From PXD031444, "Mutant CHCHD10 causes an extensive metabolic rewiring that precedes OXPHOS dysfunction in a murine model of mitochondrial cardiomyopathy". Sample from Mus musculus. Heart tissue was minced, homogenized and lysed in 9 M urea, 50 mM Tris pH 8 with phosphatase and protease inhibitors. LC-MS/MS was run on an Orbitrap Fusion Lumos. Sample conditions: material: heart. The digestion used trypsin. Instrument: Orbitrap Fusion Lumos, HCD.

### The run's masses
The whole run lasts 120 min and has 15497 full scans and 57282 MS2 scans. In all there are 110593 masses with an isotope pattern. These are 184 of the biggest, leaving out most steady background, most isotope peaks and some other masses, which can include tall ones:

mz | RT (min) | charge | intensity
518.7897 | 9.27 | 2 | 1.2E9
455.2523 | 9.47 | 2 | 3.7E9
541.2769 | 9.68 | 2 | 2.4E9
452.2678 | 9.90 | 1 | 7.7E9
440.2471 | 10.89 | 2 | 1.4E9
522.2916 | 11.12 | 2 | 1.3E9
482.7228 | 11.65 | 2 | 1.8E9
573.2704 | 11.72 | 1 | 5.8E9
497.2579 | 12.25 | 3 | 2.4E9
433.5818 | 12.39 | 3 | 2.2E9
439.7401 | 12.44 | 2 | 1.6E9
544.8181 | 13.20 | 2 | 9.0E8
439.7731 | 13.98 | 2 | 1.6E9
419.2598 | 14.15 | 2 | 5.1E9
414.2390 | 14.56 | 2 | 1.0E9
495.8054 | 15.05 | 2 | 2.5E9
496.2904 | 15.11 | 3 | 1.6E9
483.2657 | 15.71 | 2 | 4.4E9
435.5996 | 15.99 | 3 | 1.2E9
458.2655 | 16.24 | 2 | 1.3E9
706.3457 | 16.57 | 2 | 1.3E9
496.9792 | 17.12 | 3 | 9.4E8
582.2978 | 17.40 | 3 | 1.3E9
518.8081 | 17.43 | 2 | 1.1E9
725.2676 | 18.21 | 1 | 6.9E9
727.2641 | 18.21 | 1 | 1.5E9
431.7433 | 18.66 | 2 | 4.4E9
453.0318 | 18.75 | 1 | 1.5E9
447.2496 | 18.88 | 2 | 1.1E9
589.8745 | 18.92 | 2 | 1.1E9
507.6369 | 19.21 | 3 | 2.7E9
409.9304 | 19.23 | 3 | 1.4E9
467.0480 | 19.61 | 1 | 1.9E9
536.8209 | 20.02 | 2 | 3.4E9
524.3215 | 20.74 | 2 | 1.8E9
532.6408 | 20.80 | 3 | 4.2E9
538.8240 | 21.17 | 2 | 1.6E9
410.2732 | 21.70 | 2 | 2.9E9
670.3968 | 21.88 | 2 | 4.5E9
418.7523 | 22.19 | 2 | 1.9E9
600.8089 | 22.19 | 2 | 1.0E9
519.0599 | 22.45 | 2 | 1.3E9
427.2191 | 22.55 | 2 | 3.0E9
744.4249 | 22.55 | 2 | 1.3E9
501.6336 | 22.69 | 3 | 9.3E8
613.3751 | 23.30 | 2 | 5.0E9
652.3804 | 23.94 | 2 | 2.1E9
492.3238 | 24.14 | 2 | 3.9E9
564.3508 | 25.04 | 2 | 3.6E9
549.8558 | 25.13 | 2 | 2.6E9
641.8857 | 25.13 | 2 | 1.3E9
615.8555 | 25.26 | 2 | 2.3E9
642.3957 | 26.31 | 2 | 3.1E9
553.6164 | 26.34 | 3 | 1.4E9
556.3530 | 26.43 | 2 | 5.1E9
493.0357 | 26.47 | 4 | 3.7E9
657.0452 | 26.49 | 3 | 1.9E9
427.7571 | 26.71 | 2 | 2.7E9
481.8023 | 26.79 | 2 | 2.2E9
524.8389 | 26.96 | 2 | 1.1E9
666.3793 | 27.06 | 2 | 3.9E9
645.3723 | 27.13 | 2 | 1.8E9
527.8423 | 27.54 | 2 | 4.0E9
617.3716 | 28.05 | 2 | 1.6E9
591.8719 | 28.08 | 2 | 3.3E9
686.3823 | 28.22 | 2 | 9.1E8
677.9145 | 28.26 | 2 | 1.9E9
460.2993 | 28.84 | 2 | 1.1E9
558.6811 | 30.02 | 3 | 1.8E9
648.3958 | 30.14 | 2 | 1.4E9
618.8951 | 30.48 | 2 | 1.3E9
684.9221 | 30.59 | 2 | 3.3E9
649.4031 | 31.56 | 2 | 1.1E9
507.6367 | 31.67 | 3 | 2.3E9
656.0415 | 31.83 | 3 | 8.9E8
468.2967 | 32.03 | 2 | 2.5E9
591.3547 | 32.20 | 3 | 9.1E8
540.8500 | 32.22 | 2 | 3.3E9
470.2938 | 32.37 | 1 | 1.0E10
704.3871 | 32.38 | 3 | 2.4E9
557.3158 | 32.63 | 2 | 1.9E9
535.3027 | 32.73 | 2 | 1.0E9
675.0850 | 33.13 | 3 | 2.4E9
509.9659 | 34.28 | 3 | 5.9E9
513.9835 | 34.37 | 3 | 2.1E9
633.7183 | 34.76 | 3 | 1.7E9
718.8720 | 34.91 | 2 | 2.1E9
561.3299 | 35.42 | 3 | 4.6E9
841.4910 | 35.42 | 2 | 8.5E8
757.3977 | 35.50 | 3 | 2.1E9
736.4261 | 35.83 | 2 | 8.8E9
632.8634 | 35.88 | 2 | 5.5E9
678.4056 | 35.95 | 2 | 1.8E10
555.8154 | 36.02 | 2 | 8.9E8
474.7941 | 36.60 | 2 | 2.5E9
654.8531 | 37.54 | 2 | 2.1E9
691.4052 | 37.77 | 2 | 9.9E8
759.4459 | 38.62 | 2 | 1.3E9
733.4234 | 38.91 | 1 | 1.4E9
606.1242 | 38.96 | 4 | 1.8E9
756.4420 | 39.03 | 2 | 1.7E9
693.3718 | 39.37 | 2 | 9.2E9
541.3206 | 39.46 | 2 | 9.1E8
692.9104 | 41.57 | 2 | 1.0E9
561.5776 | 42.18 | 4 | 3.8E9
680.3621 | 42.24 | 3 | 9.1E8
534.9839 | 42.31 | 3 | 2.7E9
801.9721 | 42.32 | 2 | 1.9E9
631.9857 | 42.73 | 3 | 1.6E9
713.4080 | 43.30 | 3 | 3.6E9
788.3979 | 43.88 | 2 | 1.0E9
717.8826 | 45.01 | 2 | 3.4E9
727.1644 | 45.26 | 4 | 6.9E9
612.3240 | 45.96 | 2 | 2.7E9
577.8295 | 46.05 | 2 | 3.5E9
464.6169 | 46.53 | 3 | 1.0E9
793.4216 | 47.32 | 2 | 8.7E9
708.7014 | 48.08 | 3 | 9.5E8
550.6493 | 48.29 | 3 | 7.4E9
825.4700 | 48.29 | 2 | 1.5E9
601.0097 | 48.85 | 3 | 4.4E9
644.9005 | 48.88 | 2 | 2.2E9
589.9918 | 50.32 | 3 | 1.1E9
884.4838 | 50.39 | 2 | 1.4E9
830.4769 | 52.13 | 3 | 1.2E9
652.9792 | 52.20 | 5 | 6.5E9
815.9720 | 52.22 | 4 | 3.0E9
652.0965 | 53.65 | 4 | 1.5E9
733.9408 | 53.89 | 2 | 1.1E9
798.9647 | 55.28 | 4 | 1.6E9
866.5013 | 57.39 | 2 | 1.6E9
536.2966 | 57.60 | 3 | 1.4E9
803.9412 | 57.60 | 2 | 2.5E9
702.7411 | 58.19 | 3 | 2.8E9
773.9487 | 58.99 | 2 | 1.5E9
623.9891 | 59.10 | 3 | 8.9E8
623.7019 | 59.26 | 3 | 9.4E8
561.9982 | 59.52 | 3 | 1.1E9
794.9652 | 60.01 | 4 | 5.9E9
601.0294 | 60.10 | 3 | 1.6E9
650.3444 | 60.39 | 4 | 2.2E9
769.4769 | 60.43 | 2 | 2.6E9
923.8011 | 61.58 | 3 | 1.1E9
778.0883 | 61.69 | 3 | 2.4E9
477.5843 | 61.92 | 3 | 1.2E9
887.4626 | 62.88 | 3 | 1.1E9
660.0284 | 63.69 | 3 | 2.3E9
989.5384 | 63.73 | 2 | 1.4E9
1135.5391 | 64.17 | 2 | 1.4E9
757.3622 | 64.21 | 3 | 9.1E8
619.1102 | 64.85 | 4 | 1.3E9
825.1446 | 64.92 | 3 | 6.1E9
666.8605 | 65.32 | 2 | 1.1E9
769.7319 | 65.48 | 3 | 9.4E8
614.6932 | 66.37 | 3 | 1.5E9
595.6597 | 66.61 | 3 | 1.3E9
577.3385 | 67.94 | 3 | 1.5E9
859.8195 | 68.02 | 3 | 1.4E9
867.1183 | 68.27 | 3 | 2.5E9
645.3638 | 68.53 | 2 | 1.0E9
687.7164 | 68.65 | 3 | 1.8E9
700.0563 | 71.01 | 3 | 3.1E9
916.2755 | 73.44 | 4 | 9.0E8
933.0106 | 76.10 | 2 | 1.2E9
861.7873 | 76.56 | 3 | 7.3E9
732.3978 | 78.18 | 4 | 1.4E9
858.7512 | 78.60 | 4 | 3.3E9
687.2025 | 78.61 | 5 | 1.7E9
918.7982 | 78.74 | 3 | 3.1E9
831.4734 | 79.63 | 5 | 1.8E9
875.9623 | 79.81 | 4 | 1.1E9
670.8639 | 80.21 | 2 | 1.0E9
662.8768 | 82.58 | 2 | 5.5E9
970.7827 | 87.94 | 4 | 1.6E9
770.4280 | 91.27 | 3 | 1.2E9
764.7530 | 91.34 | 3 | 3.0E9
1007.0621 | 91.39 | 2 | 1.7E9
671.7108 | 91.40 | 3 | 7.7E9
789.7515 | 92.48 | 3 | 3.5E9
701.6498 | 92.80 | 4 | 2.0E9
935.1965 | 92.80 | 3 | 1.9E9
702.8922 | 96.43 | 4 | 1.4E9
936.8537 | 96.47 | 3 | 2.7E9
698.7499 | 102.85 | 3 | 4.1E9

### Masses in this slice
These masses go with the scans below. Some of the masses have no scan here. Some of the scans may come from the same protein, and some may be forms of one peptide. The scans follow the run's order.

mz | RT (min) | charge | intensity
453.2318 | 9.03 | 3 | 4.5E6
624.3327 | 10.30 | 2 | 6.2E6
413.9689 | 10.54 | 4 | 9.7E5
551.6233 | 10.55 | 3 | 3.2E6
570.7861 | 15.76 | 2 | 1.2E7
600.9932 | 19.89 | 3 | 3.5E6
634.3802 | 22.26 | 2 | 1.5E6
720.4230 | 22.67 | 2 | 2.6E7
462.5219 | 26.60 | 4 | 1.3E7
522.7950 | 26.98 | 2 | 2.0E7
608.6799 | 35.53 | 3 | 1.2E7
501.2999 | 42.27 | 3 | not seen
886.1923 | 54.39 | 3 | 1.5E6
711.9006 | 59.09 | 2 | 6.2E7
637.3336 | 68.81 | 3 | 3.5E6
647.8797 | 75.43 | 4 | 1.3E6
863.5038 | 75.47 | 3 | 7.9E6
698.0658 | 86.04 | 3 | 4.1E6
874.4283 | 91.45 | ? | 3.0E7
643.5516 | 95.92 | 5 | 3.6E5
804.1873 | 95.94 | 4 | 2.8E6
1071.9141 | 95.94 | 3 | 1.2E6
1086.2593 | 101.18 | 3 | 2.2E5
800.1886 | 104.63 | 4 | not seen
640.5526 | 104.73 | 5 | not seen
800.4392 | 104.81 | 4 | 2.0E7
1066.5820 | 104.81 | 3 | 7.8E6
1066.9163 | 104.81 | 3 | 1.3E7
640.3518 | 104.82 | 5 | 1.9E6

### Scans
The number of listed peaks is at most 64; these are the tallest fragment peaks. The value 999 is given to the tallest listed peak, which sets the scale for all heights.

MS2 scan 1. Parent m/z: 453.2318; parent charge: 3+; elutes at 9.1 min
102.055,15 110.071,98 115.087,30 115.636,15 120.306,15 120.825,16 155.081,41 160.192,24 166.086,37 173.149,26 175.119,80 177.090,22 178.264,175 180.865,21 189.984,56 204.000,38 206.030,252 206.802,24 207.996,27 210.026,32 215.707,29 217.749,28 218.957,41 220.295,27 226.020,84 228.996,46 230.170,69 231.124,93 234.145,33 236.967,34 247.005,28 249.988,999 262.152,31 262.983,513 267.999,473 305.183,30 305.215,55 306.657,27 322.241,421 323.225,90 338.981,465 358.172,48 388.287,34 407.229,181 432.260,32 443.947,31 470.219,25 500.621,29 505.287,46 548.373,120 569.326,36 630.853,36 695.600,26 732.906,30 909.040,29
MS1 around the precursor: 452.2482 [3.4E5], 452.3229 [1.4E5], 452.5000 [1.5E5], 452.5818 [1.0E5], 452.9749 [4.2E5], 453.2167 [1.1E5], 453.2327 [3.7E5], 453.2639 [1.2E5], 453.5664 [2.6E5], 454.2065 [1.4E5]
Peak identities: nothing assigned
Sequence: unassigned

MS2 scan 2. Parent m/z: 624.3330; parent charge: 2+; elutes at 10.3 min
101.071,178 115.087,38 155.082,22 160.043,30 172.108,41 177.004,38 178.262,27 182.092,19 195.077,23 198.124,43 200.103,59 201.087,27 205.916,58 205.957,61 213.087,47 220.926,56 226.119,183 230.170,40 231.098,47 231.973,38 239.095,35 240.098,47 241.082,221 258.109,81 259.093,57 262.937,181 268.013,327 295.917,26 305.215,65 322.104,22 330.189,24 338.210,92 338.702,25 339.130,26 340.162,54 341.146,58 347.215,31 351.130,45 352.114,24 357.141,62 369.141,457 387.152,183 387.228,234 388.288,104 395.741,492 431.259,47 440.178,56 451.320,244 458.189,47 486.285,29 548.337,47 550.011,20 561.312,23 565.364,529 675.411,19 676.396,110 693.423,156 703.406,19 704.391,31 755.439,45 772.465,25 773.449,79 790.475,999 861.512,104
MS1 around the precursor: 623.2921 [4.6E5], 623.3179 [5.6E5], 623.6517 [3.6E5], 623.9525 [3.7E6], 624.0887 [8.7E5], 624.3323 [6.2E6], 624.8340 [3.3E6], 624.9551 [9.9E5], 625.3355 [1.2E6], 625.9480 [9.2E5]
Peak identities:
  451.32 y1 +K[+304.2071]
  565.36 y2 +N
  693.42 y3 +Q
  790.48 y4 +P
  395.74 y4++
  861.51 y5 +A
  431.26 y5++
  259.09 b2 +EE
  387.15 b3 +Q
  458.19 b4 +A
  548.34 y2-NH3
  675.41 y3-H2O
  676.40 y3-NH3
  772.47 y4-H2O
  773.45 y4-NH3
  387.23 y4-NH3++
  241.08 b2-H2O
  369.14 b3-H2O
  440.18 b4-H2O
  231.10 a2
  172.11 int QA-CO
  198.12 int PQ-CO
  200.10 int QA
  226.12 int PQ
  240.10 int EQ-H2O
  258.11 int EQ
  340.16 int PQN
  101.07 imm. Q
  305.22 tag ion
Sequence: EEQAPQNK[+304.2071]
P(correct): 0.99

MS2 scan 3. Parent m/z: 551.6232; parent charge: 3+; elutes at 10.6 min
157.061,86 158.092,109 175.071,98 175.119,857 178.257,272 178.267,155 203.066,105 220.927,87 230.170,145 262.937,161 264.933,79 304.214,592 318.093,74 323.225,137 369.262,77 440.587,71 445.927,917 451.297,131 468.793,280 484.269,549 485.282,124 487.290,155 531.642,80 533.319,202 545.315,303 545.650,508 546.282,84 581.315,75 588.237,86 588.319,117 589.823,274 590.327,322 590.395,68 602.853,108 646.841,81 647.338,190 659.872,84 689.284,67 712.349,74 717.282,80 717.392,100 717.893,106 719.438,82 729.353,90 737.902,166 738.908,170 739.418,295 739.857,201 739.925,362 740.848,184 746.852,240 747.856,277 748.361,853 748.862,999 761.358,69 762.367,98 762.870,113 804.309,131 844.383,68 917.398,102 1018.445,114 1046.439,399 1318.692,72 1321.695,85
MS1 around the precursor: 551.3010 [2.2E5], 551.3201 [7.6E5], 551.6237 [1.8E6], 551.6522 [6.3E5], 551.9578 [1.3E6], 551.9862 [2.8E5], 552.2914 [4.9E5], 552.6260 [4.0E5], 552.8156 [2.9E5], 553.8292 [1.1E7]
Peak identities:
  175.12 y1 +R
  304.21 y2++ +K[+304.2071]
  468.79 y5++ +SLE
  533.32 y6++ +E
  445.93 y8+++ +NR
  484.27 y9+++ +D
  203.07 b2 +SD
  318.09 b3 +D
  588.24 b5 +NR
  717.28 b6 +E
  804.31 b7 +S
  917.40 b8 +L
  1046.44 b9 +E
  158.09 y1-NH3
  590.40 y2-NH3
  719.44 y3-NH3
  602.85 y7-NH3++
  659.87 y8-NH3++
  717.39 y9-NH3++
  175.07 a2
  689.28 a6
  1018.45 a9
  717.89 y9-NH3++ iso1
Sequence: SDDNRESLEK[+304.2071]R
P(correct): 0.99

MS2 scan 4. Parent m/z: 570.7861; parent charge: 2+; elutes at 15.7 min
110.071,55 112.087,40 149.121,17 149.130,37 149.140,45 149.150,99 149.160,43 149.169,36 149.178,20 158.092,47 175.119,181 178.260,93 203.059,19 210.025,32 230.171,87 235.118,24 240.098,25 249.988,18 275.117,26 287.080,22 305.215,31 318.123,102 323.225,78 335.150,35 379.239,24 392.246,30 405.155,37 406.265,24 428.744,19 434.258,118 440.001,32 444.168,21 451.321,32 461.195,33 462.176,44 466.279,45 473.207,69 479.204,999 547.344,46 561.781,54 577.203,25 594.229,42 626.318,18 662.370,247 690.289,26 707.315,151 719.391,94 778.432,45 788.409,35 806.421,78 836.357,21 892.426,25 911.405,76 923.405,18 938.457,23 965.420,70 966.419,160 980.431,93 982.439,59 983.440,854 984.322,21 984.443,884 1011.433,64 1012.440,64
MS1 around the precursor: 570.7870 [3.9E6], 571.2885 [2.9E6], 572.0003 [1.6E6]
Peak identities:
  175.12 y1 +R
  335.15 y2 +C[+57.0215]
  479.20 y4 +GS
  594.23 y5 +D
  707.32 y6 +L
  434.26 b1 +[+304.2071]-E
  547.34 b2 +L
  662.37 b3 +D
  719.39 b4 +G
  806.42 b5 +S
  158.09 y1-NH3
  318.12 y2-NH3
  405.16 y3-NH3
  461.20 y4-H2O
  462.18 y4-NH3
  577.20 y5-NH3
  690.29 y6-NH3
  788.41 b5-H2O
  406.27 a1
  778.43 a5
  561.78 parent-H2O++
  112.09 imm. R-NH3
  305.22 tag ion
Sequence: [+304.2071]-ELDGSC[+57.0215]R
P(correct): 0.99

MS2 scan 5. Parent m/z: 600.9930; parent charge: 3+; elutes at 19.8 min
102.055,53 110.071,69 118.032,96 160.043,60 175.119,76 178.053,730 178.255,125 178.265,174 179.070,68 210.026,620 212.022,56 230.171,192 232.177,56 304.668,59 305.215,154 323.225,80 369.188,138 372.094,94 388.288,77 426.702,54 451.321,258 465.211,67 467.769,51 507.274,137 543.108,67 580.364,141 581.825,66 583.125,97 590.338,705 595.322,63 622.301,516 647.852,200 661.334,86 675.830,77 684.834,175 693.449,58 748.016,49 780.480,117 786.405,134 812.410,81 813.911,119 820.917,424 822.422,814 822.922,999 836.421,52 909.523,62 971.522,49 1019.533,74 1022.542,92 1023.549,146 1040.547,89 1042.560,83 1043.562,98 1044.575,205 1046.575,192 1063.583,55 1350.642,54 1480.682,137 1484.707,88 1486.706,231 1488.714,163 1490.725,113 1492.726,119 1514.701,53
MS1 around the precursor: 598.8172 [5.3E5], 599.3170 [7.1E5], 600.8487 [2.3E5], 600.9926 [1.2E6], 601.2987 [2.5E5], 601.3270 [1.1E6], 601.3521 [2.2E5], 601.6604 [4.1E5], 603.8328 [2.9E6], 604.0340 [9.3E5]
Peak identities:
  451.32 y1 +K[+304.2071]
  580.36 y2 +E
  693.45 y3 +L
  780.48 y4 +S
  909.52 y5 +E
  590.34 y7++ +NR
  647.85 y8++ +D
  507.27 b2 +[+304.2071]-SD
  622.30 b3 +D
  1350.64 b9
  675.83 b9++
  581.83 y7-NH3++
  595.32 parent-NH3+++
  102.06 imm. E
  305.22 tag ion
Sequence: [+304.2071]-SDDNRESLEK[+304.2071]
P(correct): 0.99

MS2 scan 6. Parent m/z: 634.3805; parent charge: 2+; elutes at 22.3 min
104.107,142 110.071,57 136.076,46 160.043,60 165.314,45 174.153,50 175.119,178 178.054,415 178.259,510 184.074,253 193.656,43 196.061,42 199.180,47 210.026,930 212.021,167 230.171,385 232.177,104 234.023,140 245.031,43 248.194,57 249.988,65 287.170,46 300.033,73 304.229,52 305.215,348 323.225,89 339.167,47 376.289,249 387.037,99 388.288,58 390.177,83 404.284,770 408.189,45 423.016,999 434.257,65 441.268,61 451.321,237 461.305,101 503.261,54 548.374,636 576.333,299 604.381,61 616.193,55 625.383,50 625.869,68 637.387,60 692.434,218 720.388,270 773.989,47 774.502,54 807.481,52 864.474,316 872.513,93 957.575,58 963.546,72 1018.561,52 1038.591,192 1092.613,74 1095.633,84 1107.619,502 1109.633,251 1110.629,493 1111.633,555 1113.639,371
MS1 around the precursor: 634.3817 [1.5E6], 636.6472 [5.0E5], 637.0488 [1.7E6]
Peak identities:
  451.32 y1 +K[+304.2071]
  548.37 y2 +P
  692.43 y4 +GS
  864.47 y6 +GD
  404.28 b1 +[+304.2071]-V
  461.31 b2 +G
  576.33 b3 +D
  720.39 b5 +GS
  376.29 a1
  625.87 parent-NH3++
  305.22 tag ion
Sequence: [+304.2071]-VGDGSPK[+304.2071]
P(correct): 0.95

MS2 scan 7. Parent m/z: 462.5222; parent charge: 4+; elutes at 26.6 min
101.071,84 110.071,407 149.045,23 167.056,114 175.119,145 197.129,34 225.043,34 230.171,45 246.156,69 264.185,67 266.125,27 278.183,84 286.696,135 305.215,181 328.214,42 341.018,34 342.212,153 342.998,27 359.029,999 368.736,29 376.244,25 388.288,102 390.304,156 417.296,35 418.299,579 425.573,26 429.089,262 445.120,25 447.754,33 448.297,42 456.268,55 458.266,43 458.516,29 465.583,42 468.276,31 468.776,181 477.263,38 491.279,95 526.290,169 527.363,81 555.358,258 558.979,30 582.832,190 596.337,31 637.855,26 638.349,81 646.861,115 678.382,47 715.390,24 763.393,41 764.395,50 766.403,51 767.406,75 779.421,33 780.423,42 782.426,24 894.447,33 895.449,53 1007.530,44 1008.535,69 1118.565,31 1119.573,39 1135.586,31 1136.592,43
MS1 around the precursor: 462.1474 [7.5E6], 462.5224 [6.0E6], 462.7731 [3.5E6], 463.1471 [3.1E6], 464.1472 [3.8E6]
Peak identities:
  175.12 y1 +R
  368.74 y3++ +K[+304.2071]E
  246.16 y3+++
  468.78 y5++ +AE
  526.29 y6++ +D
  582.83 y7++ +L
  646.86 y8++ +Q
  715.39 y9++ +H
  477.26 y9+++
  418.30 b1 +[+304.2071]-L
  555.36 b2 +H
  278.18 b2++
  342.21 b3++ +Q
  456.27 b5++ +LD
  637.86 y8-H2O++
  638.35 y8-NH3++
  447.75 b5-NH3++
  390.30 a1
  527.36 a2
  458.27 parent-NH3++++
  266.13 int HQ
  101.07 imm. Q
  110.07 imm. H
  305.22 tag ion
  458.52 parent-NH3++++ iso1
Sequence: [+304.2071]-LHQLDAEK[+304.2071]ER
P(correct): 0.99

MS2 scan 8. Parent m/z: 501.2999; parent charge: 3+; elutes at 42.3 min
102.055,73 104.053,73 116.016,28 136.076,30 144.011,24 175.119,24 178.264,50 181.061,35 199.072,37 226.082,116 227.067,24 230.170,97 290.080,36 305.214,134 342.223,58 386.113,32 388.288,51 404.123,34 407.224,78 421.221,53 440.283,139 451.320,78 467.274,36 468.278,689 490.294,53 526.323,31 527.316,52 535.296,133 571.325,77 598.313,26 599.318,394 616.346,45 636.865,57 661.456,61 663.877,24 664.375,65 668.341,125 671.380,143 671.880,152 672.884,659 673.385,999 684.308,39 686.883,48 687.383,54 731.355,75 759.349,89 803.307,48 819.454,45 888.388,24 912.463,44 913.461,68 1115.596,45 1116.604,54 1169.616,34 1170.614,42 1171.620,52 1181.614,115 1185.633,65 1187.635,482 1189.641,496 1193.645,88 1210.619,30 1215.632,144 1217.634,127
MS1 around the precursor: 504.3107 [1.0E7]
Peak identities: nothing assigned
Sequence: no confident match

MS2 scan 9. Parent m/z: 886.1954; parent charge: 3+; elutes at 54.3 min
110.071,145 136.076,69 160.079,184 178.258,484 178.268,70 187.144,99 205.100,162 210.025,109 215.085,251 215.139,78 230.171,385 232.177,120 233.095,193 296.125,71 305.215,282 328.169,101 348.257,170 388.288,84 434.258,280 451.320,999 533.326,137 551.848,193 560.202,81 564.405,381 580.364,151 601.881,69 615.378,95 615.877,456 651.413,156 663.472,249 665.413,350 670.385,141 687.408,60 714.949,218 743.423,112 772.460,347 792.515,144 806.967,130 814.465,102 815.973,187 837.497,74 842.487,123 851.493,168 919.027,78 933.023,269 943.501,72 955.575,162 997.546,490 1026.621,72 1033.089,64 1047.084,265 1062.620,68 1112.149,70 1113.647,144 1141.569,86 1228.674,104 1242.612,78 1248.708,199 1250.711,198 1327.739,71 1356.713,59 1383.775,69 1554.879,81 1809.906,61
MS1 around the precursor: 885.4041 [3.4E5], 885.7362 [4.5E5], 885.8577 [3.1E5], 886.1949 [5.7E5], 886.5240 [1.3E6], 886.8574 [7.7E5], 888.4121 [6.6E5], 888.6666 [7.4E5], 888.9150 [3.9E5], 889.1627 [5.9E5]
Peak identities:
  451.32 y1 +K[+304.2071]
  564.41 y2 +I
  663.47 y3 +V
  792.52 y4 +E
  955.58 y5 +Y
  1026.62 y6 +A
  1113.65 y7 +S
  1228.67 y8 +D
  1327.74 y9 +V
  1554.88 y11 +QV
  1062.62 y13++ +HK[+304.2071]
  1112.15 y14++ +V
  434.26 b1 +[+304.2071]-E
  533.33 b2 +V
  670.39 b3 +H
  551.85 b4++ +K[+304.2071]
  615.88 b5++ +Q
  665.41 b6++ +V
  714.95 b7++ +V
  772.46 b8++ +D
  815.97 b9++ +S
  851.49 b10++ +A
  933.02 b11++ +Y
  997.55 b12++ +E
  1047.08 b13++ +V
  806.97 b9-H2O++
  842.49 b10-H2O++
  110.07 imm. H
  136.08 imm. Y
  305.22 tag ion
Sequence: [+304.2071]-EVHK[+304.2071]QVVDSAYEVIK[+304.2071]
P(correct): 0.90

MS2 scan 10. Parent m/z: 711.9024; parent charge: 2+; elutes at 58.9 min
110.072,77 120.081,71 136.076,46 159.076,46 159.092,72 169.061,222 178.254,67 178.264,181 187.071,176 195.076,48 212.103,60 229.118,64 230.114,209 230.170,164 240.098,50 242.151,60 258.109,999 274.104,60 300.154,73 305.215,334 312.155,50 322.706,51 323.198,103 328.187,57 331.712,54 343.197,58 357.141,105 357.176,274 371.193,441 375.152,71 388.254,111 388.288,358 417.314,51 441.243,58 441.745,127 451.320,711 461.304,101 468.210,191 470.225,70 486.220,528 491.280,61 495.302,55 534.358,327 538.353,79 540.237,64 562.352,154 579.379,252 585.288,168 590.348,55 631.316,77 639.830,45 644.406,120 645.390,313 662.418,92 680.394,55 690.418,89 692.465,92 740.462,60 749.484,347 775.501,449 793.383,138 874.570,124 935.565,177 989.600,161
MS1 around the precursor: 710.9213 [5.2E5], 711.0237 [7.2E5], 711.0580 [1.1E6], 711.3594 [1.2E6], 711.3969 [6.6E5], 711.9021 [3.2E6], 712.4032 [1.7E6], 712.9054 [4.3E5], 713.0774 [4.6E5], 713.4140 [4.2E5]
Peak identities:
  451.32 y1 +K[+304.2071]
  579.38 y2 +Q
  692.47 y3 +I
  749.48 y4 +G
  935.57 y5 +W
  159.08 b2 +SA
  274.10 b3 +D
  375.15 b4 +T
  562.35 y2-NH3
  357.14 b4-H2O
  470.23 b5-H2O
  159.09 imm. W
  305.22 tag ion
Sequence: SADTLWGIQK[+304.2071]
P(correct): 0.99

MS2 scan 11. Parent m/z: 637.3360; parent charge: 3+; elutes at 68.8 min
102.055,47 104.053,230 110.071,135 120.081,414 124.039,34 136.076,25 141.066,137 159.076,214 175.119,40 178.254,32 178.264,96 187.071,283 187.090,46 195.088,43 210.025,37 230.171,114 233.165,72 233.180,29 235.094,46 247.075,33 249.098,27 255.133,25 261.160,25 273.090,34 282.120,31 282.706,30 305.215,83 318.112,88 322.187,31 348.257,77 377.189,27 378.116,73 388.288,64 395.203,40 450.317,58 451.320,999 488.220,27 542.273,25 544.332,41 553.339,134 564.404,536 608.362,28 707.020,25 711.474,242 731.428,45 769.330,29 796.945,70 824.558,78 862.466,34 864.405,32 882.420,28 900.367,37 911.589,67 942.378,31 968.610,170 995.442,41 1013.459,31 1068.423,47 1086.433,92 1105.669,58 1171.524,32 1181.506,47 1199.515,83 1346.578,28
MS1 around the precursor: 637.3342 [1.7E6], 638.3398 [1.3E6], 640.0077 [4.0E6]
Peak identities:
  451.32 y1 +K[+304.2071]
  564.40 y2 +L
  282.71 y2++
  711.47 y3 +F
  824.56 y4 +L
  911.59 y5 +S
  968.61 y6 +G
  1105.67 y7 +H
  553.34 y7++
  731.43 y10++ +DLQ
  796.95 y11++ +M
  862.47 y12++ +M
  187.07 b2 +GE
  318.11 b3 +M
  942.38 b8
  1086.43 b10 +GS
  1199.52 b11 +L
  1346.58 b12 +F
  544.33 y7-H2O++
  608.36 y8-H2O++
  1068.42 b10-H2O
  1181.51 b11-H2O
  159.08 a2
  1171.52 a11
  195.09 int HG
  233.17 int LF-CO
  247.08 int MD
  261.16 int LF
  282.12 int HGS
  378.12 int MMD
  395.20 int HGSL
  488.22 int MDLQ
  102.06 imm. E
  104.05 imm. M
  110.07 imm. H
  120.08 imm. F
  305.22 tag ion
Sequence: GEMMDLQHGSLFLK[+304.2071]
P(correct): 0.99

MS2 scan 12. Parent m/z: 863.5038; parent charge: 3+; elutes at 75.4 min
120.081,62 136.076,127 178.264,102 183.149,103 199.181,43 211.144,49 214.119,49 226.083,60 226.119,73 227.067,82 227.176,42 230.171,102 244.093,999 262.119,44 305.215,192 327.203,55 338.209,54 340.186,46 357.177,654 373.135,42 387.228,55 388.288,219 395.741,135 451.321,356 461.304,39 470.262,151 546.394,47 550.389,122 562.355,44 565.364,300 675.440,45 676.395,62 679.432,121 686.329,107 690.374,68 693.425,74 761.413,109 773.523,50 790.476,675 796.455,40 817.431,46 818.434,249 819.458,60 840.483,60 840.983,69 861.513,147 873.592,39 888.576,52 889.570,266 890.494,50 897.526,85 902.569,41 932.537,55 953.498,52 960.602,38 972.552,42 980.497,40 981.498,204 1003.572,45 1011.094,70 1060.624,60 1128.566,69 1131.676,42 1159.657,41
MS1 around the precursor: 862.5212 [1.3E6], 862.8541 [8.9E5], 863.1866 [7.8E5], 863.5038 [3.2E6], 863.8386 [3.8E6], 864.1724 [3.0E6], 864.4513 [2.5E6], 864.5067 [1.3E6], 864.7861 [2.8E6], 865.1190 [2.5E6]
Compared with scan 2, the neutral mass is about 1340.84 Da heavier. Shared peaks include that scan's y1, y2, y3, y4, y4++ and y5.
Peak identities:
  451.32 y1 +K[+304.2071]
  565.36 y2 +N
  693.43 y3 +Q
  790.48 y4 +P
  395.74 y4++
  861.51 y5 +A
  840.48 y9++
  244.09 b2 +DQ
  357.18 b3 +L
  470.26 b4 +I
  796.46 b7 +VNL
  676.40 y3-NH3
  387.23 y4-NH3++
  972.55 y6-NH3
  226.08 b2-H2O
  227.07 b2-NH3
  1003.57 b15-H2O++
  199.18 int LI-CO
  214.12 int VN
  226.12 int PQ
  227.18 int LI
  327.20 int IVN
  546.39 int LK[+304.2071]
  562.36 int K[+304.2071]E
  675.44 int LK[+304.2071]E
  773.52 int NLLK[+304.2071]
  819.46 int K[+304.2071]EEQ
  305.22 tag ion
  840.98 y9++ iso1
Sequence: DQLIVNLLK[+304.2071]EEQAPQNK[+304.2071]
P(correct): 0.99

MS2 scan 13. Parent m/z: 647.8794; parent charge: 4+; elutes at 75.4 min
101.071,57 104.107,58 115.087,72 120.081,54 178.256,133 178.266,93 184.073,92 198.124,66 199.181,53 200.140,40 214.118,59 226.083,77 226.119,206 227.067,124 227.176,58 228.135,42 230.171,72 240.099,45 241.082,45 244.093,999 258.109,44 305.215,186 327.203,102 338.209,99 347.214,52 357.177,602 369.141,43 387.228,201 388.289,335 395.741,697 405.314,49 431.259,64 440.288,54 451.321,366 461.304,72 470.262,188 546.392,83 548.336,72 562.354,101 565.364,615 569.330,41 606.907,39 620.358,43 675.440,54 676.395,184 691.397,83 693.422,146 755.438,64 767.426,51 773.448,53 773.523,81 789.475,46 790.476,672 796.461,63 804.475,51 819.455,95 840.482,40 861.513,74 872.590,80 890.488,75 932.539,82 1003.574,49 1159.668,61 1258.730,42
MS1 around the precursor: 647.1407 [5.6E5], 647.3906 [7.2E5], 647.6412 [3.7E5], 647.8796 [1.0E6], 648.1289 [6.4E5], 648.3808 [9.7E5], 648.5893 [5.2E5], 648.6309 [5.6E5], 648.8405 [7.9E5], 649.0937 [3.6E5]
The same neutral mass as scan 12, at another charge and at about the same time. The peaks in common include that scan's b7, y1, y2, y3, y4, y4++, y5 and y9++.
Peak identities:
  451.32 y1 +K[+304.2071]
  565.36 y2 +N
  693.42 y3 +Q
  347.21 y3++
  790.48 y4 +P
  395.74 y4++
  861.51 y5 +A
  431.26 y5++
  840.48 y9++
  244.09 b2 +DQ
  357.18 b3 +L
  470.26 b4 +I
  569.33 b5 +V
  796.46 b7 +NL
  548.34 y2-NH3
  676.40 y3-NH3
  773.45 y4-NH3
  387.23 y4-NH3++
  226.08 b2-H2O
  227.07 b2-NH3
  1003.57 b15-H2O++
  198.12 int PQ-CO
  199.18 int LI-CO
  200.14 int NL-CO
  214.12 int VN
  226.12 int PQ
  227.18 int LI
  228.14 int NL
  240.10 int EQ-H2O
  258.11 int EQ
  327.20 int IVN
  440.29 int LIVN
  546.39 int LK[+304.2071]
  562.35 int K[+304.2071]E
  675.44 int LK[+304.2071]E
  691.40 int K[+304.2071]EE
  773.52 int NLLK[+304.2071]
  804.48 int LK[+304.2071]EE
  819.46 int K[+304.2071]EEQ
  101.07 imm. Q
  305.22 tag ion
Sequence: DQLIVNLLK[+304.2071]EEQAPQNK[+304.2071]
P(correct): 0.99

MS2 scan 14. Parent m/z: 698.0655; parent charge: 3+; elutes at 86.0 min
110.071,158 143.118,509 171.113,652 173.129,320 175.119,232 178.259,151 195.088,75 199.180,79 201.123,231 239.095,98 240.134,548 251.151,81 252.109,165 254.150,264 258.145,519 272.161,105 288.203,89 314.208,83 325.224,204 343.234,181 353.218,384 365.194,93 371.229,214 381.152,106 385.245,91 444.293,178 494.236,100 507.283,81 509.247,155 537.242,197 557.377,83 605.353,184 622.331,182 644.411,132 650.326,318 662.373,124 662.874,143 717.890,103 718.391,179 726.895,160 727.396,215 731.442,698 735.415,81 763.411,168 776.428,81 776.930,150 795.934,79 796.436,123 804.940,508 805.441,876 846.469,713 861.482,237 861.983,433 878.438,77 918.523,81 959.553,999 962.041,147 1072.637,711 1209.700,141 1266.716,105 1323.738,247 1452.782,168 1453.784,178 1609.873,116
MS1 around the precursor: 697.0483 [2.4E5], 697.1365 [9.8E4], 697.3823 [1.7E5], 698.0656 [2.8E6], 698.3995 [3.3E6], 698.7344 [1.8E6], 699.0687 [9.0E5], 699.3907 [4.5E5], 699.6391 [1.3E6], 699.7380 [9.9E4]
Peak identities:
  175.12 y1 +R
  288.20 y2 +L
  444.29 y4 +GV
  557.38 y5 +L
  644.41 y6 +S
  731.44 y7 +S
  846.47 y8 +D
  959.55 y9 +I
  1072.64 y10 +L
  1209.70 y11 +H
  605.35 y11++
  1266.72 y12 +G
  1323.74 y13 +G
  662.37 y13++
  1452.78 y14 +E
  726.90 y14++
  776.43 y15++ +V
  804.94 y16++ +G
  861.48 y17++ +I
  171.11 b2 +VA
  258.15 b3 +S
  371.23 b4 +L
  717.89 y14-H2O++
  795.93 y16-H2O++
  240.13 b3-H2O
  353.22 b4-H2O
  143.12 a2
  343.23 a4
  173.13 int SL-CO
  195.09 int GH
  201.12 int SL
  251.15 int HL
  252.11 int GGH
  254.15 int ASL-H2O
  272.16 int ASL
  314.21 int SLI
  365.19 int GGHL
  381.15 int EGGH
  385.25 int ASLI
  110.07 imm. H
  662.87 y13++ iso1
  718.39 y14-H2O++ iso1
  727.40 y14++ iso1
  776.93 y15++ iso1
  796.44 y16-H2O++ iso1
  805.44 y16++ iso1
  861.98 y17++ iso1
  1453.78 y14 iso1
Sequence: VASLIGVEGGHLIDSSLGVLR
P(correct): 0.99

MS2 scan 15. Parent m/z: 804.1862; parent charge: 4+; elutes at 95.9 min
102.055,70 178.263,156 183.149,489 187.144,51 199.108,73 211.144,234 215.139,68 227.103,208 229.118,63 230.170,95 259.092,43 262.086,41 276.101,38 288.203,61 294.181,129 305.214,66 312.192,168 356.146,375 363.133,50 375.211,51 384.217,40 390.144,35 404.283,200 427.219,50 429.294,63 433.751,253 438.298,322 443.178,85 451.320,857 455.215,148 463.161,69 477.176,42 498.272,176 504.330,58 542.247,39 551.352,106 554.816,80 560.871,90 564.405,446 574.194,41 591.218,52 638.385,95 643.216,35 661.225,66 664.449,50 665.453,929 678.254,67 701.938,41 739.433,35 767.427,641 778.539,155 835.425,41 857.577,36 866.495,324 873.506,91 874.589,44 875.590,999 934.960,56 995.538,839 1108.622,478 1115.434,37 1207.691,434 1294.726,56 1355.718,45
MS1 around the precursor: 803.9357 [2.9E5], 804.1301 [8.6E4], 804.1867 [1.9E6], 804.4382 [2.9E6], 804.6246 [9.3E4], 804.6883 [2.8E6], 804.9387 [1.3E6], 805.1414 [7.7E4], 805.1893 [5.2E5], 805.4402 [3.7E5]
Peak identities:
  451.32 y1 +K[+304.2071]
  564.41 y2 +L
  665.45 y3 +T
  778.54 y4 +I
  875.59 y5 +P
  438.30 y5++
  404.28 b1 +[+304.2071]-V
  551.35 b2 +F
  638.39 b3 +S
  767.43 b4 +E
  866.50 b5 +V
  995.54 b6 +E
  1108.62 b7 +L
  1207.69 b8 +V
  1294.73 b9 +S
  857.58 y5-H2O
  429.29 y5-H2O++
  739.43 a4
  183.15 int PI-CO
  187.14 int IT-CO
  199.11 int PE-CO
  211.14 int PI
  215.14 int IT
  227.10 int PE
  229.12 int EV
  259.09 int EE
  262.09 int NM[+15.9949]
  276.10 int M[+15.9949]Q
  294.18 int PIT-H2O
  312.19 int PIT
  356.15 int PEE
  363.13 int M[+15.9949]QS
  390.14 int NM[+15.9949]Q
  443.18 int SPEE
  455.22 int PEEV
  463.16 int SNNM[+15.9949]
  477.18 int NM[+15.9949]QS
  102.06 imm. E
  305.21 tag ion
Sequence: [+304.2071]-VFSEVELVSNNM[+15.9949]QSPEEVPITLK[+304.2071]
P(correct): 0.99

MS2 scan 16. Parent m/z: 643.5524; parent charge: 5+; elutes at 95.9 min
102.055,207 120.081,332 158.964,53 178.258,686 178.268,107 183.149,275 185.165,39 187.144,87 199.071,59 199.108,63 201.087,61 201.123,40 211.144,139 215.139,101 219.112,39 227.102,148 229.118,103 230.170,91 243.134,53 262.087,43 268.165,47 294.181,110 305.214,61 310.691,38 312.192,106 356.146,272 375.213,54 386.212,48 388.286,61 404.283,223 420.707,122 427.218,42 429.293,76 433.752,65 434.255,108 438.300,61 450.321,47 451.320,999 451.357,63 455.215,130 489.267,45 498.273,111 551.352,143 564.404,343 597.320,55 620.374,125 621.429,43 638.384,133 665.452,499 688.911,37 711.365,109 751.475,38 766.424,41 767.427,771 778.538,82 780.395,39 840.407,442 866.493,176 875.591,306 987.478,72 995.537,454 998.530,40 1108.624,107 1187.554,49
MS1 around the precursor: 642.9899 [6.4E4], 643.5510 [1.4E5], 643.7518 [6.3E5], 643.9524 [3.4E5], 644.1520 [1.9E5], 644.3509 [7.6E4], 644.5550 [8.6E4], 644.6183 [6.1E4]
Same neutral mass as scan 15, at another charge and at about the same time. Recurring here: that scan's b6, b7, y1, y2, y3, y4, y5 and y5++.
Peak identities:
  451.32 y1 +K[+304.2071]
  564.40 y2 +L
  665.45 y3 +T
  778.54 y4 +I
  875.59 y5 +P
  438.30 y5++
  404.28 b1 +[+304.2071]-V
  551.35 b2 +F
  638.38 b3 +S
  767.43 b4 +E
  866.49 b5 +V
  995.54 b6 +E
  1108.62 b7 +L
  429.29 y5-H2O++
  620.37 b3-H2O
  183.15 int PI-CO
  187.14 int IT-CO
  199.11 int PE-CO
  201.12 int EV-CO
  211.14 int PI
  215.14 int IT
  227.10 int PE
  229.12 int EV
  243.13 int EL
  262.09 int NM[+15.9949]
  294.18 int PIT-H2O
  312.19 int PIT
  356.15 int PEE
  455.22 int PEEV
  102.06 imm. E
  120.08 imm. F
  305.21 tag ion
Sequence: [+304.2071]-VFSEVELVSNNM[+15.9949]QSPEEVPITLK[+304.2071]
P(correct): 0.99

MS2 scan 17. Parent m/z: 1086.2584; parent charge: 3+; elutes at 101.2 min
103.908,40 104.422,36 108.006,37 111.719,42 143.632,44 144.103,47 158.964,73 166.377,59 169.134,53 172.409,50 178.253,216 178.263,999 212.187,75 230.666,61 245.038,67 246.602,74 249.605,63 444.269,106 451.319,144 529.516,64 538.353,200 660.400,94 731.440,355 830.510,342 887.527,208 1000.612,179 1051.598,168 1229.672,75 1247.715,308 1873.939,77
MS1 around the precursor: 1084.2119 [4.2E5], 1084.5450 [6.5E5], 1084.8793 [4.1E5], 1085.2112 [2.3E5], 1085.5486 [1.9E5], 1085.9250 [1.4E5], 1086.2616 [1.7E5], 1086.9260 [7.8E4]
Peak identities:
  451.32 y1 +K[+304.2071]
  538.35 y2 +S
  1051.60 y7
  1247.72 y9 +PV
  660.40 b5
  731.44 b6 +A
  830.51 b7 +V
  887.53 b8 +G
  1000.61 b9 +L
  1229.67 b12 +GGD
Sequence: [+304.2071]-VAGAGAVGLGGDYDGVTMLPVGLEDVSK[+304.2071] as its M+1 isotope
P(correct): 0.90

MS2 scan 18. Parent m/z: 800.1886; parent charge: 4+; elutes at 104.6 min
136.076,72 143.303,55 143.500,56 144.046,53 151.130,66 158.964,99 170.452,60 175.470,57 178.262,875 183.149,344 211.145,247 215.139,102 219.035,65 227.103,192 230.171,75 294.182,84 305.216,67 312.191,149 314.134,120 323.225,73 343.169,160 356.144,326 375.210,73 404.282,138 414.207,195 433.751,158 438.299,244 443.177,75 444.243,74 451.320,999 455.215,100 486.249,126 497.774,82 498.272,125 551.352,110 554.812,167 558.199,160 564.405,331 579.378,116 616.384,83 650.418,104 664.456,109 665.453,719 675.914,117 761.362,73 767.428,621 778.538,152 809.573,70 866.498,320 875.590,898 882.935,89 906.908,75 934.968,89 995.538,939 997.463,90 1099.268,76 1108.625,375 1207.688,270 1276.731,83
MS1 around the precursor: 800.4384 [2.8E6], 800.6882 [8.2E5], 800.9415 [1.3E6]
Against scan 15, the neutral mass is about 15.99 Da lighter. Recurring here: scan 15's b7, b8, y1, y2, y3, y4, y5 and y5++.
Peak identities:
  451.32 y1 +K[+304.2071]
  564.41 y2 +L
  665.45 y3 +T
  778.54 y4 +I
  875.59 y5 +P
  438.30 y5++
  404.28 b1 +[+304.2071]-V
  551.35 b2 +F
  767.43 b4 +SE
  866.50 b5 +V
  995.54 b6 +E
  1108.63 b7 +L
  1207.69 b8 +V
  183.15 int PI-CO
  211.15 int PI
  215.14 int IT
  227.10 int PE
  294.18 int PIT-H2O
  312.19 int PIT
  314.13 int SPE
  356.14 int PEE
  443.18 int SPEE
  455.22 int PEEV
  305.22 tag ion
Sequence: [+304.2071]-VFSEVELVSNNMQSPEEVPITLK[+304.2071]
P(correct): 0.99

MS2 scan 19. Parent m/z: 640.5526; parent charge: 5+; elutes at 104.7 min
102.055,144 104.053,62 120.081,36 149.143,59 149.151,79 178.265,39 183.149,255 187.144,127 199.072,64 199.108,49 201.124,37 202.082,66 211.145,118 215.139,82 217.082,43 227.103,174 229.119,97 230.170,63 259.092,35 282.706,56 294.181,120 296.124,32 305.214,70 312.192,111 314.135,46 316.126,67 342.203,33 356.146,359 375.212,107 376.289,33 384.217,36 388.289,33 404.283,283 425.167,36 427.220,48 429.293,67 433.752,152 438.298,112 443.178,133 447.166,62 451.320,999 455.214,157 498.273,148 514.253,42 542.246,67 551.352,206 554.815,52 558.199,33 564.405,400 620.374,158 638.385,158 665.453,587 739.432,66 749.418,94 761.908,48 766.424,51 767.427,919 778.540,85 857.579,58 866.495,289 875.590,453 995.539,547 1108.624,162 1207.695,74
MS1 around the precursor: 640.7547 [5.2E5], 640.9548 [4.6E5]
Peak identities:
  451.32 y1 +K[+304.2071]
  564.41 y2 +L
  282.71 y2++
  665.45 y3 +T
  778.54 y4 +I
  875.59 y5 +P
  438.30 y5++
  404.28 b1 +[+304.2071]-V
  551.35 b2 +F
  638.39 b3 +S
  767.43 b4 +E
  866.50 b5 +V
  995.54 b6 +E
  1108.62 b7 +L
  1207.70 b8 +V
  857.58 y5-H2O
  429.29 y5-H2O++
  620.37 b3-H2O
  749.42 b4-H2O
  376.29 a1
  739.43 a4
  183.15 int PI-CO
  187.14 int IT-CO
  199.07 int SE-H2O
  199.11 int PE-CO
  201.12 int EV-CO
  202.08 int SN
  211.15 int PI
  215.14 int IT
  217.08 int SE
  227.10 int PE
  229.12 int EV
  259.09 int EE
  294.18 int PIT-H2O
  296.12 int SPE-H2O
  312.19 int PIT
  314.14 int SPE
  316.13 int SNN
  342.20 int VEL
  356.15 int PEE
  443.18 int SPEE
  447.17 int SNNM
  455.21 int PEEV
  102.06 imm. E
  104.05 imm. M
  120.08 imm. F
  305.21 tag ion
Sequence: [+304.2071]-VFSEVELVSNNMQSPEEVPITLK[+304.2071] as its M+1 isotope
P(correct): 0.98

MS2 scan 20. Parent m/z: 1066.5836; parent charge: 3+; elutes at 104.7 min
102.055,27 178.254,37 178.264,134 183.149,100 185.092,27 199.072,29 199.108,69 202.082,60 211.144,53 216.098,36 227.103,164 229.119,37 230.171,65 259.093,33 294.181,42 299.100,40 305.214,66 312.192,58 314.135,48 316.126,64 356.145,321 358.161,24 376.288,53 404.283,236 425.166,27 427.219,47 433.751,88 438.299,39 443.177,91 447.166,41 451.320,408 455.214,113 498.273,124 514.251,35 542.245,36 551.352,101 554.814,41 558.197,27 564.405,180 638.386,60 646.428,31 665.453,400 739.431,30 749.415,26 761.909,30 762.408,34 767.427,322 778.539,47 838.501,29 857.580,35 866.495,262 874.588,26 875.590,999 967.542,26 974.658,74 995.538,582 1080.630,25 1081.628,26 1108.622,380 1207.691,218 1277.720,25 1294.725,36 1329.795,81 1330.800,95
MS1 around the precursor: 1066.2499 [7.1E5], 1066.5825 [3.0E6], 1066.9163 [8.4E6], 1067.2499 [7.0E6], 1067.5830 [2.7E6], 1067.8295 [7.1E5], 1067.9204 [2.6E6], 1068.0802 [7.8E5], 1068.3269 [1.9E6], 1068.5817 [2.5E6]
Same neutral mass as scan 18, at another charge and at about the same time. The peaks in common include scan 18's b7, b8, y1, y2, y3, y4, y5 and y5++.
Peak identities:
  451.32 y1 +K[+304.2071]
  564.41 y2 +L
  665.45 y3 +T
  778.54 y4 +I
  875.59 y5 +P
  438.30 y5++
  974.66 y6 +V
  1329.80 y9 +PEE
  404.28 b1 +[+304.2071]-V
  551.35 b2 +F
  638.39 b3 +S
  767.43 b4 +E
  866.50 b5 +V
  995.54 b6 +E
  1108.62 b7 +L
  1207.69 b8 +V
  1294.73 b9 +S
  857.58 y5-H2O
  749.42 b4-H2O
  376.29 a1
  739.43 a4
  838.50 a5
  967.54 a6
  1080.63 a7
  183.15 int PI-CO
  185.09 int SP
  199.11 int PE-CO
  202.08 int SN
  211.14 int PI
  216.10 int QS
  227.10 int PE
  229.12 int EV
  259.09 int EE
  294.18 int PIT-H2O
  312.19 int PIT
  314.14 int SPE
  316.13 int SNN
  356.15 int PEE
  358.16 int EVE
  443.18 int SPEE
  447.17 int SNNM
  455.21 int PEEV
  102.06 imm. E
  305.21 tag ion
  1081.63 a7 iso1
  1330.80 y9 iso1
Sequence: [+304.2071]-VFSEVELVSNNMQSPEEVPITLK[+304.2071]
P(correct): 0.99

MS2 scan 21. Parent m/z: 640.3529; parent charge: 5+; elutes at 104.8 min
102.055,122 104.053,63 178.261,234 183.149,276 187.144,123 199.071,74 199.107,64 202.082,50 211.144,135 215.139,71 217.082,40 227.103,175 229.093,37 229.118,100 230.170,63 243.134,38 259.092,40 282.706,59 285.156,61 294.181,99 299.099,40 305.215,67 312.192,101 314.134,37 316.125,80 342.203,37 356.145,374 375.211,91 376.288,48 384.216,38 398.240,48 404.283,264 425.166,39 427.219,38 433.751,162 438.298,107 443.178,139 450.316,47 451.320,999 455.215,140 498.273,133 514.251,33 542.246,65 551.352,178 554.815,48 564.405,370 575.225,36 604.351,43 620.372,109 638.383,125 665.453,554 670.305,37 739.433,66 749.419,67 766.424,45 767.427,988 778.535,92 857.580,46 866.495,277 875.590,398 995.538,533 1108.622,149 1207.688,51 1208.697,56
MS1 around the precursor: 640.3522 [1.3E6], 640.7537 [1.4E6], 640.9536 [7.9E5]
Same neutral mass as scan 20, at another charge and at about the same time. Shared peaks include scan 20's b7, b8, y1, y2, y3, y4, y5 and y5++.
Peak identities:
  451.32 y1 +K[+304.2071]
  564.41 y2 +L
  282.71 y2++
  665.45 y3 +T
  778.54 y4 +I
  875.59 y5 +P
  438.30 y5++
  404.28 b1 +[+304.2071]-V
  551.35 b2 +F
  638.38 b3 +S
  767.43 b4 +E
  866.50 b5 +V
  995.54 b6 +E
  1108.62 b7 +L
  1207.69 b8 +V
  857.58 y5-H2O
  620.37 b3-H2O
  749.42 b4-H2O
  376.29 a1
  739.43 a4
  183.15 int PI-CO
  187.14 int IT-CO
  199.07 int SE-H2O
  199.11 int PE-CO
  202.08 int SN
  211.14 int PI
  215.14 int IT
  217.08 int SE
  227.10 int PE
  229.09 int NN
  229.12 int EV
  243.13 int EL
  259.09 int EE
  294.18 int PIT-H2O
  312.19 int PIT
  314.13 int SPE
  316.13 int SNN
  342.20 int VEL
  356.15 int PEE
  443.18 int SPEE
  455.22 int PEEV
  102.06 imm. E
  104.05 imm. M
  305.22 tag ion
  1208.70 b8 iso1
Sequence: [+304.2071]-VFSEVELVSNNMQSPEEVPITLK[+304.2071]
P(correct): 0.99

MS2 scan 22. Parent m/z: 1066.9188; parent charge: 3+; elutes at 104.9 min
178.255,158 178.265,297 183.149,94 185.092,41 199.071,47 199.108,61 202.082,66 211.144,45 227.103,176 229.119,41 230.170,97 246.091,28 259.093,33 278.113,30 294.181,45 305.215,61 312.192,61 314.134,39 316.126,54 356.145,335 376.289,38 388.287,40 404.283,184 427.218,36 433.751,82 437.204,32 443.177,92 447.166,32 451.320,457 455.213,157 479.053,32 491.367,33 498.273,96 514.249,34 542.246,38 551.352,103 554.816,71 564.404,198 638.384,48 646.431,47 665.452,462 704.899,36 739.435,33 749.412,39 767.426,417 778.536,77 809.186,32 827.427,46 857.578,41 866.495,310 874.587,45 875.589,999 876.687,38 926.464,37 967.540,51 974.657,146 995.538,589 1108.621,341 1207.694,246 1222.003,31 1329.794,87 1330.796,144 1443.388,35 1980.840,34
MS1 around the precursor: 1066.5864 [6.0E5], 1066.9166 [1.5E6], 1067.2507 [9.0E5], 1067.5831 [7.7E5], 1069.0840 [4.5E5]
Peak identities:
  451.32 y1 +K[+304.2071]
  564.40 y2 +L
  665.45 y3 +T
  778.54 y4 +I
  875.59 y5 +P
  974.66 y6 +V
  1329.79 y9 +PEE
  404.28 b1 +[+304.2071]-V
  551.35 b2 +F
  638.38 b3 +S
  767.43 b4 +E
  866.50 b5 +V
  995.54 b6 +E
  1108.62 b7 +L
  1207.69 b8 +V
  857.58 y5-H2O
  749.41 b4-H2O
  376.29 a1
  739.44 a4
  967.54 a6
  183.15 int PI-CO
  185.09 int SP
  199.11 int PE-CO
  202.08 int SN
  211.14 int PI
  227.10 int PE
  229.12 int EV
  246.09 int NM
  259.09 int EE
  294.18 int PIT-H2O
  312.19 int PIT
  314.13 int SPE
  316.13 int SNN
  356.15 int PEE
  443.18 int SPEE
  447.17 int SNNM
  455.21 int PEEV
  305.22 tag ion
  1330.80 y9 iso1
Sequence: [+304.2071]-VFSEVELVSNNMQSPEEVPITLK[+304.2071] as its M+1 isotope
P(correct): 0.98

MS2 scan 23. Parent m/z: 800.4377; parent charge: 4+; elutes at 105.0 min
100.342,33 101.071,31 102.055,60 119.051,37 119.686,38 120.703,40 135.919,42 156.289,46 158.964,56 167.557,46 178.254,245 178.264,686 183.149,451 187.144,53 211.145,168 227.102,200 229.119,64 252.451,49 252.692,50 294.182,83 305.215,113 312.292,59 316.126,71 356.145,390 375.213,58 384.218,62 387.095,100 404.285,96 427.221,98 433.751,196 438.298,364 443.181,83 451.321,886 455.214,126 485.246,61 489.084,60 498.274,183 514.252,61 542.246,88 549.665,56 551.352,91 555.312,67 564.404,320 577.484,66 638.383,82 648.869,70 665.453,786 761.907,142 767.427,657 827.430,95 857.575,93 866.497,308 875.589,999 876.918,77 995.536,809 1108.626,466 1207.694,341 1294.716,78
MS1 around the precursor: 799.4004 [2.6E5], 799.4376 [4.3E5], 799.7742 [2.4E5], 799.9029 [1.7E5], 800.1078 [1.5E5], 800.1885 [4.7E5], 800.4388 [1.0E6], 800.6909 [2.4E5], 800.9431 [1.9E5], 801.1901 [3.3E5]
Peak identities:
  451.32 y1 +K[+304.2071]
  564.40 y2 +L
  665.45 y3 +T
  875.59 y5 +PI
  438.30 y5++
  404.29 b1 +[+304.2071]-V
  551.35 b2 +F
  638.38 b3 +S
  767.43 b4 +E
  866.50 b5 +V
  995.54 b6 +E
  1108.63 b7 +L
  1207.69 b8 +V
  1294.72 b9 +S
  857.58 y5-H2O
  183.15 int PI-CO
  211.15 int PI
  227.10 int PE
  229.12 int EV
  316.13 int SNN
  356.15 int PEE
  443.18 int SPEE
  455.21 int PEEV
  101.07 imm. Q
  102.06 imm. E
  305.22 tag ion
Sequence: [+304.2071]-VFSEVELVSNNMQSPEEVPITLK[+304.2071] as its M+1 isotope
P(correct): 0.95

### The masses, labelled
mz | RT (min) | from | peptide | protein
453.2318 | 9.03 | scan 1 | no label | -
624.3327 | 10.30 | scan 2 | EEQAPQNK[+304.2071] | Ldha
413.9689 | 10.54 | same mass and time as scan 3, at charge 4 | SDDNRESLEK[+304.2071]R | Cmpk1
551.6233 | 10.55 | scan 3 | SDDNRESLEK[+304.2071]R | Cmpk1
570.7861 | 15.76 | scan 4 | [+304.2071]-ELDGSC[+57.0215]R | Dpep1
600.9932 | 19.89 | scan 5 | [+304.2071]-SDDNRESLEK[+304.2071] | Cmpk1
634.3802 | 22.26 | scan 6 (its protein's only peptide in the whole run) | [+304.2071]-VGDGSPK[+304.2071] | Luzp1 (rests on one peptide)
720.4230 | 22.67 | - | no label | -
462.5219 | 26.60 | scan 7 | [+304.2071]-LHQLDAEK[+304.2071]ER | Tpp2
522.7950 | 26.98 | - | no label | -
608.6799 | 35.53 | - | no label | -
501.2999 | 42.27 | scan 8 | no label | -
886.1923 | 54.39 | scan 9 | [+304.2071]-EVHK[+304.2071]QVVDSAYEVIK[+304.2071] | Ldha
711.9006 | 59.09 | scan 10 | SADTLWGIQK[+304.2071] | Ldha
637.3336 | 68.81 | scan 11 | GEMMDLQHGSLFLK[+304.2071] | Ldha
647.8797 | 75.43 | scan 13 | DQLIVNLLK[+304.2071]EEQAPQNK[+304.2071] | Ldha
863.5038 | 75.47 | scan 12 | DQLIVNLLK[+304.2071]EEQAPQNK[+304.2071] | Ldha
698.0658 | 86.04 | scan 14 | VASLIGVEGGHLIDSSLGVLR | Dpep1
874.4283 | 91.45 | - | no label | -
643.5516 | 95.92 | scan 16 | [+304.2071]-VFSEVELVSNNM[+15.9949]QSPEEVPITLK[+304.2071] | Dpep1
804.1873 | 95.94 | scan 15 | [+304.2071]-VFSEVELVSNNM[+15.9949]QSPEEVPITLK[+304.2071] | Dpep1
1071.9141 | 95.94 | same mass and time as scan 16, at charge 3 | [+304.2071]-VFSEVELVSNNM[+15.9949]QSPEEVPITLK[+304.2071] | Dpep1
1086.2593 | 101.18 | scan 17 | [+304.2071]-VAGAGAVGLGGDYDGVTMLPVGLEDVSK[+304.2071] as its M+1 isotope | Dpep1
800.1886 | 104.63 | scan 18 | [+304.2071]-VFSEVELVSNNMQSPEEVPITLK[+304.2071] | Dpep1
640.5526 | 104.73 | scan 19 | [+304.2071]-VFSEVELVSNNMQSPEEVPITLK[+304.2071] as its M+1 isotope | Dpep1
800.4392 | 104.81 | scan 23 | [+304.2071]-VFSEVELVSNNMQSPEEVPITLK[+304.2071] as its M+1 isotope | Dpep1
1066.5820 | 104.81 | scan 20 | [+304.2071]-VFSEVELVSNNMQSPEEVPITLK[+304.2071] | Dpep1
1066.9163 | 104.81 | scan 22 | [+304.2071]-VFSEVELVSNNMQSPEEVPITLK[+304.2071] as its M+1 isotope | Dpep1
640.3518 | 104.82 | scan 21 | [+304.2071]-VFSEVELVSNNMQSPEEVPITLK[+304.2071] | Dpep1

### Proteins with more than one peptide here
- Scans 2, 9, 10, 11, 12 and 13: 5 peptides of L-lactate dehydrogenase A chain (Ldha, P06151). These scans cover residues 6-22, 60-73, 229-243 and 319-328 of its 332 residues.
- Scans 3 and 5: 2 peptides of UMP-CMP kinase (Cmpk1, Q9DBP5). These scans cover residues 141-151 of its 196 residues.
- Scans 4, 14, 15, 16, 17, 18, 19, 20, 21, 22 and 23: 4 peptides of Dipeptidase 1 (Dpep1, P31428). These scans cover residues 134-154, 293-320 and 349-378 of its 410 residues.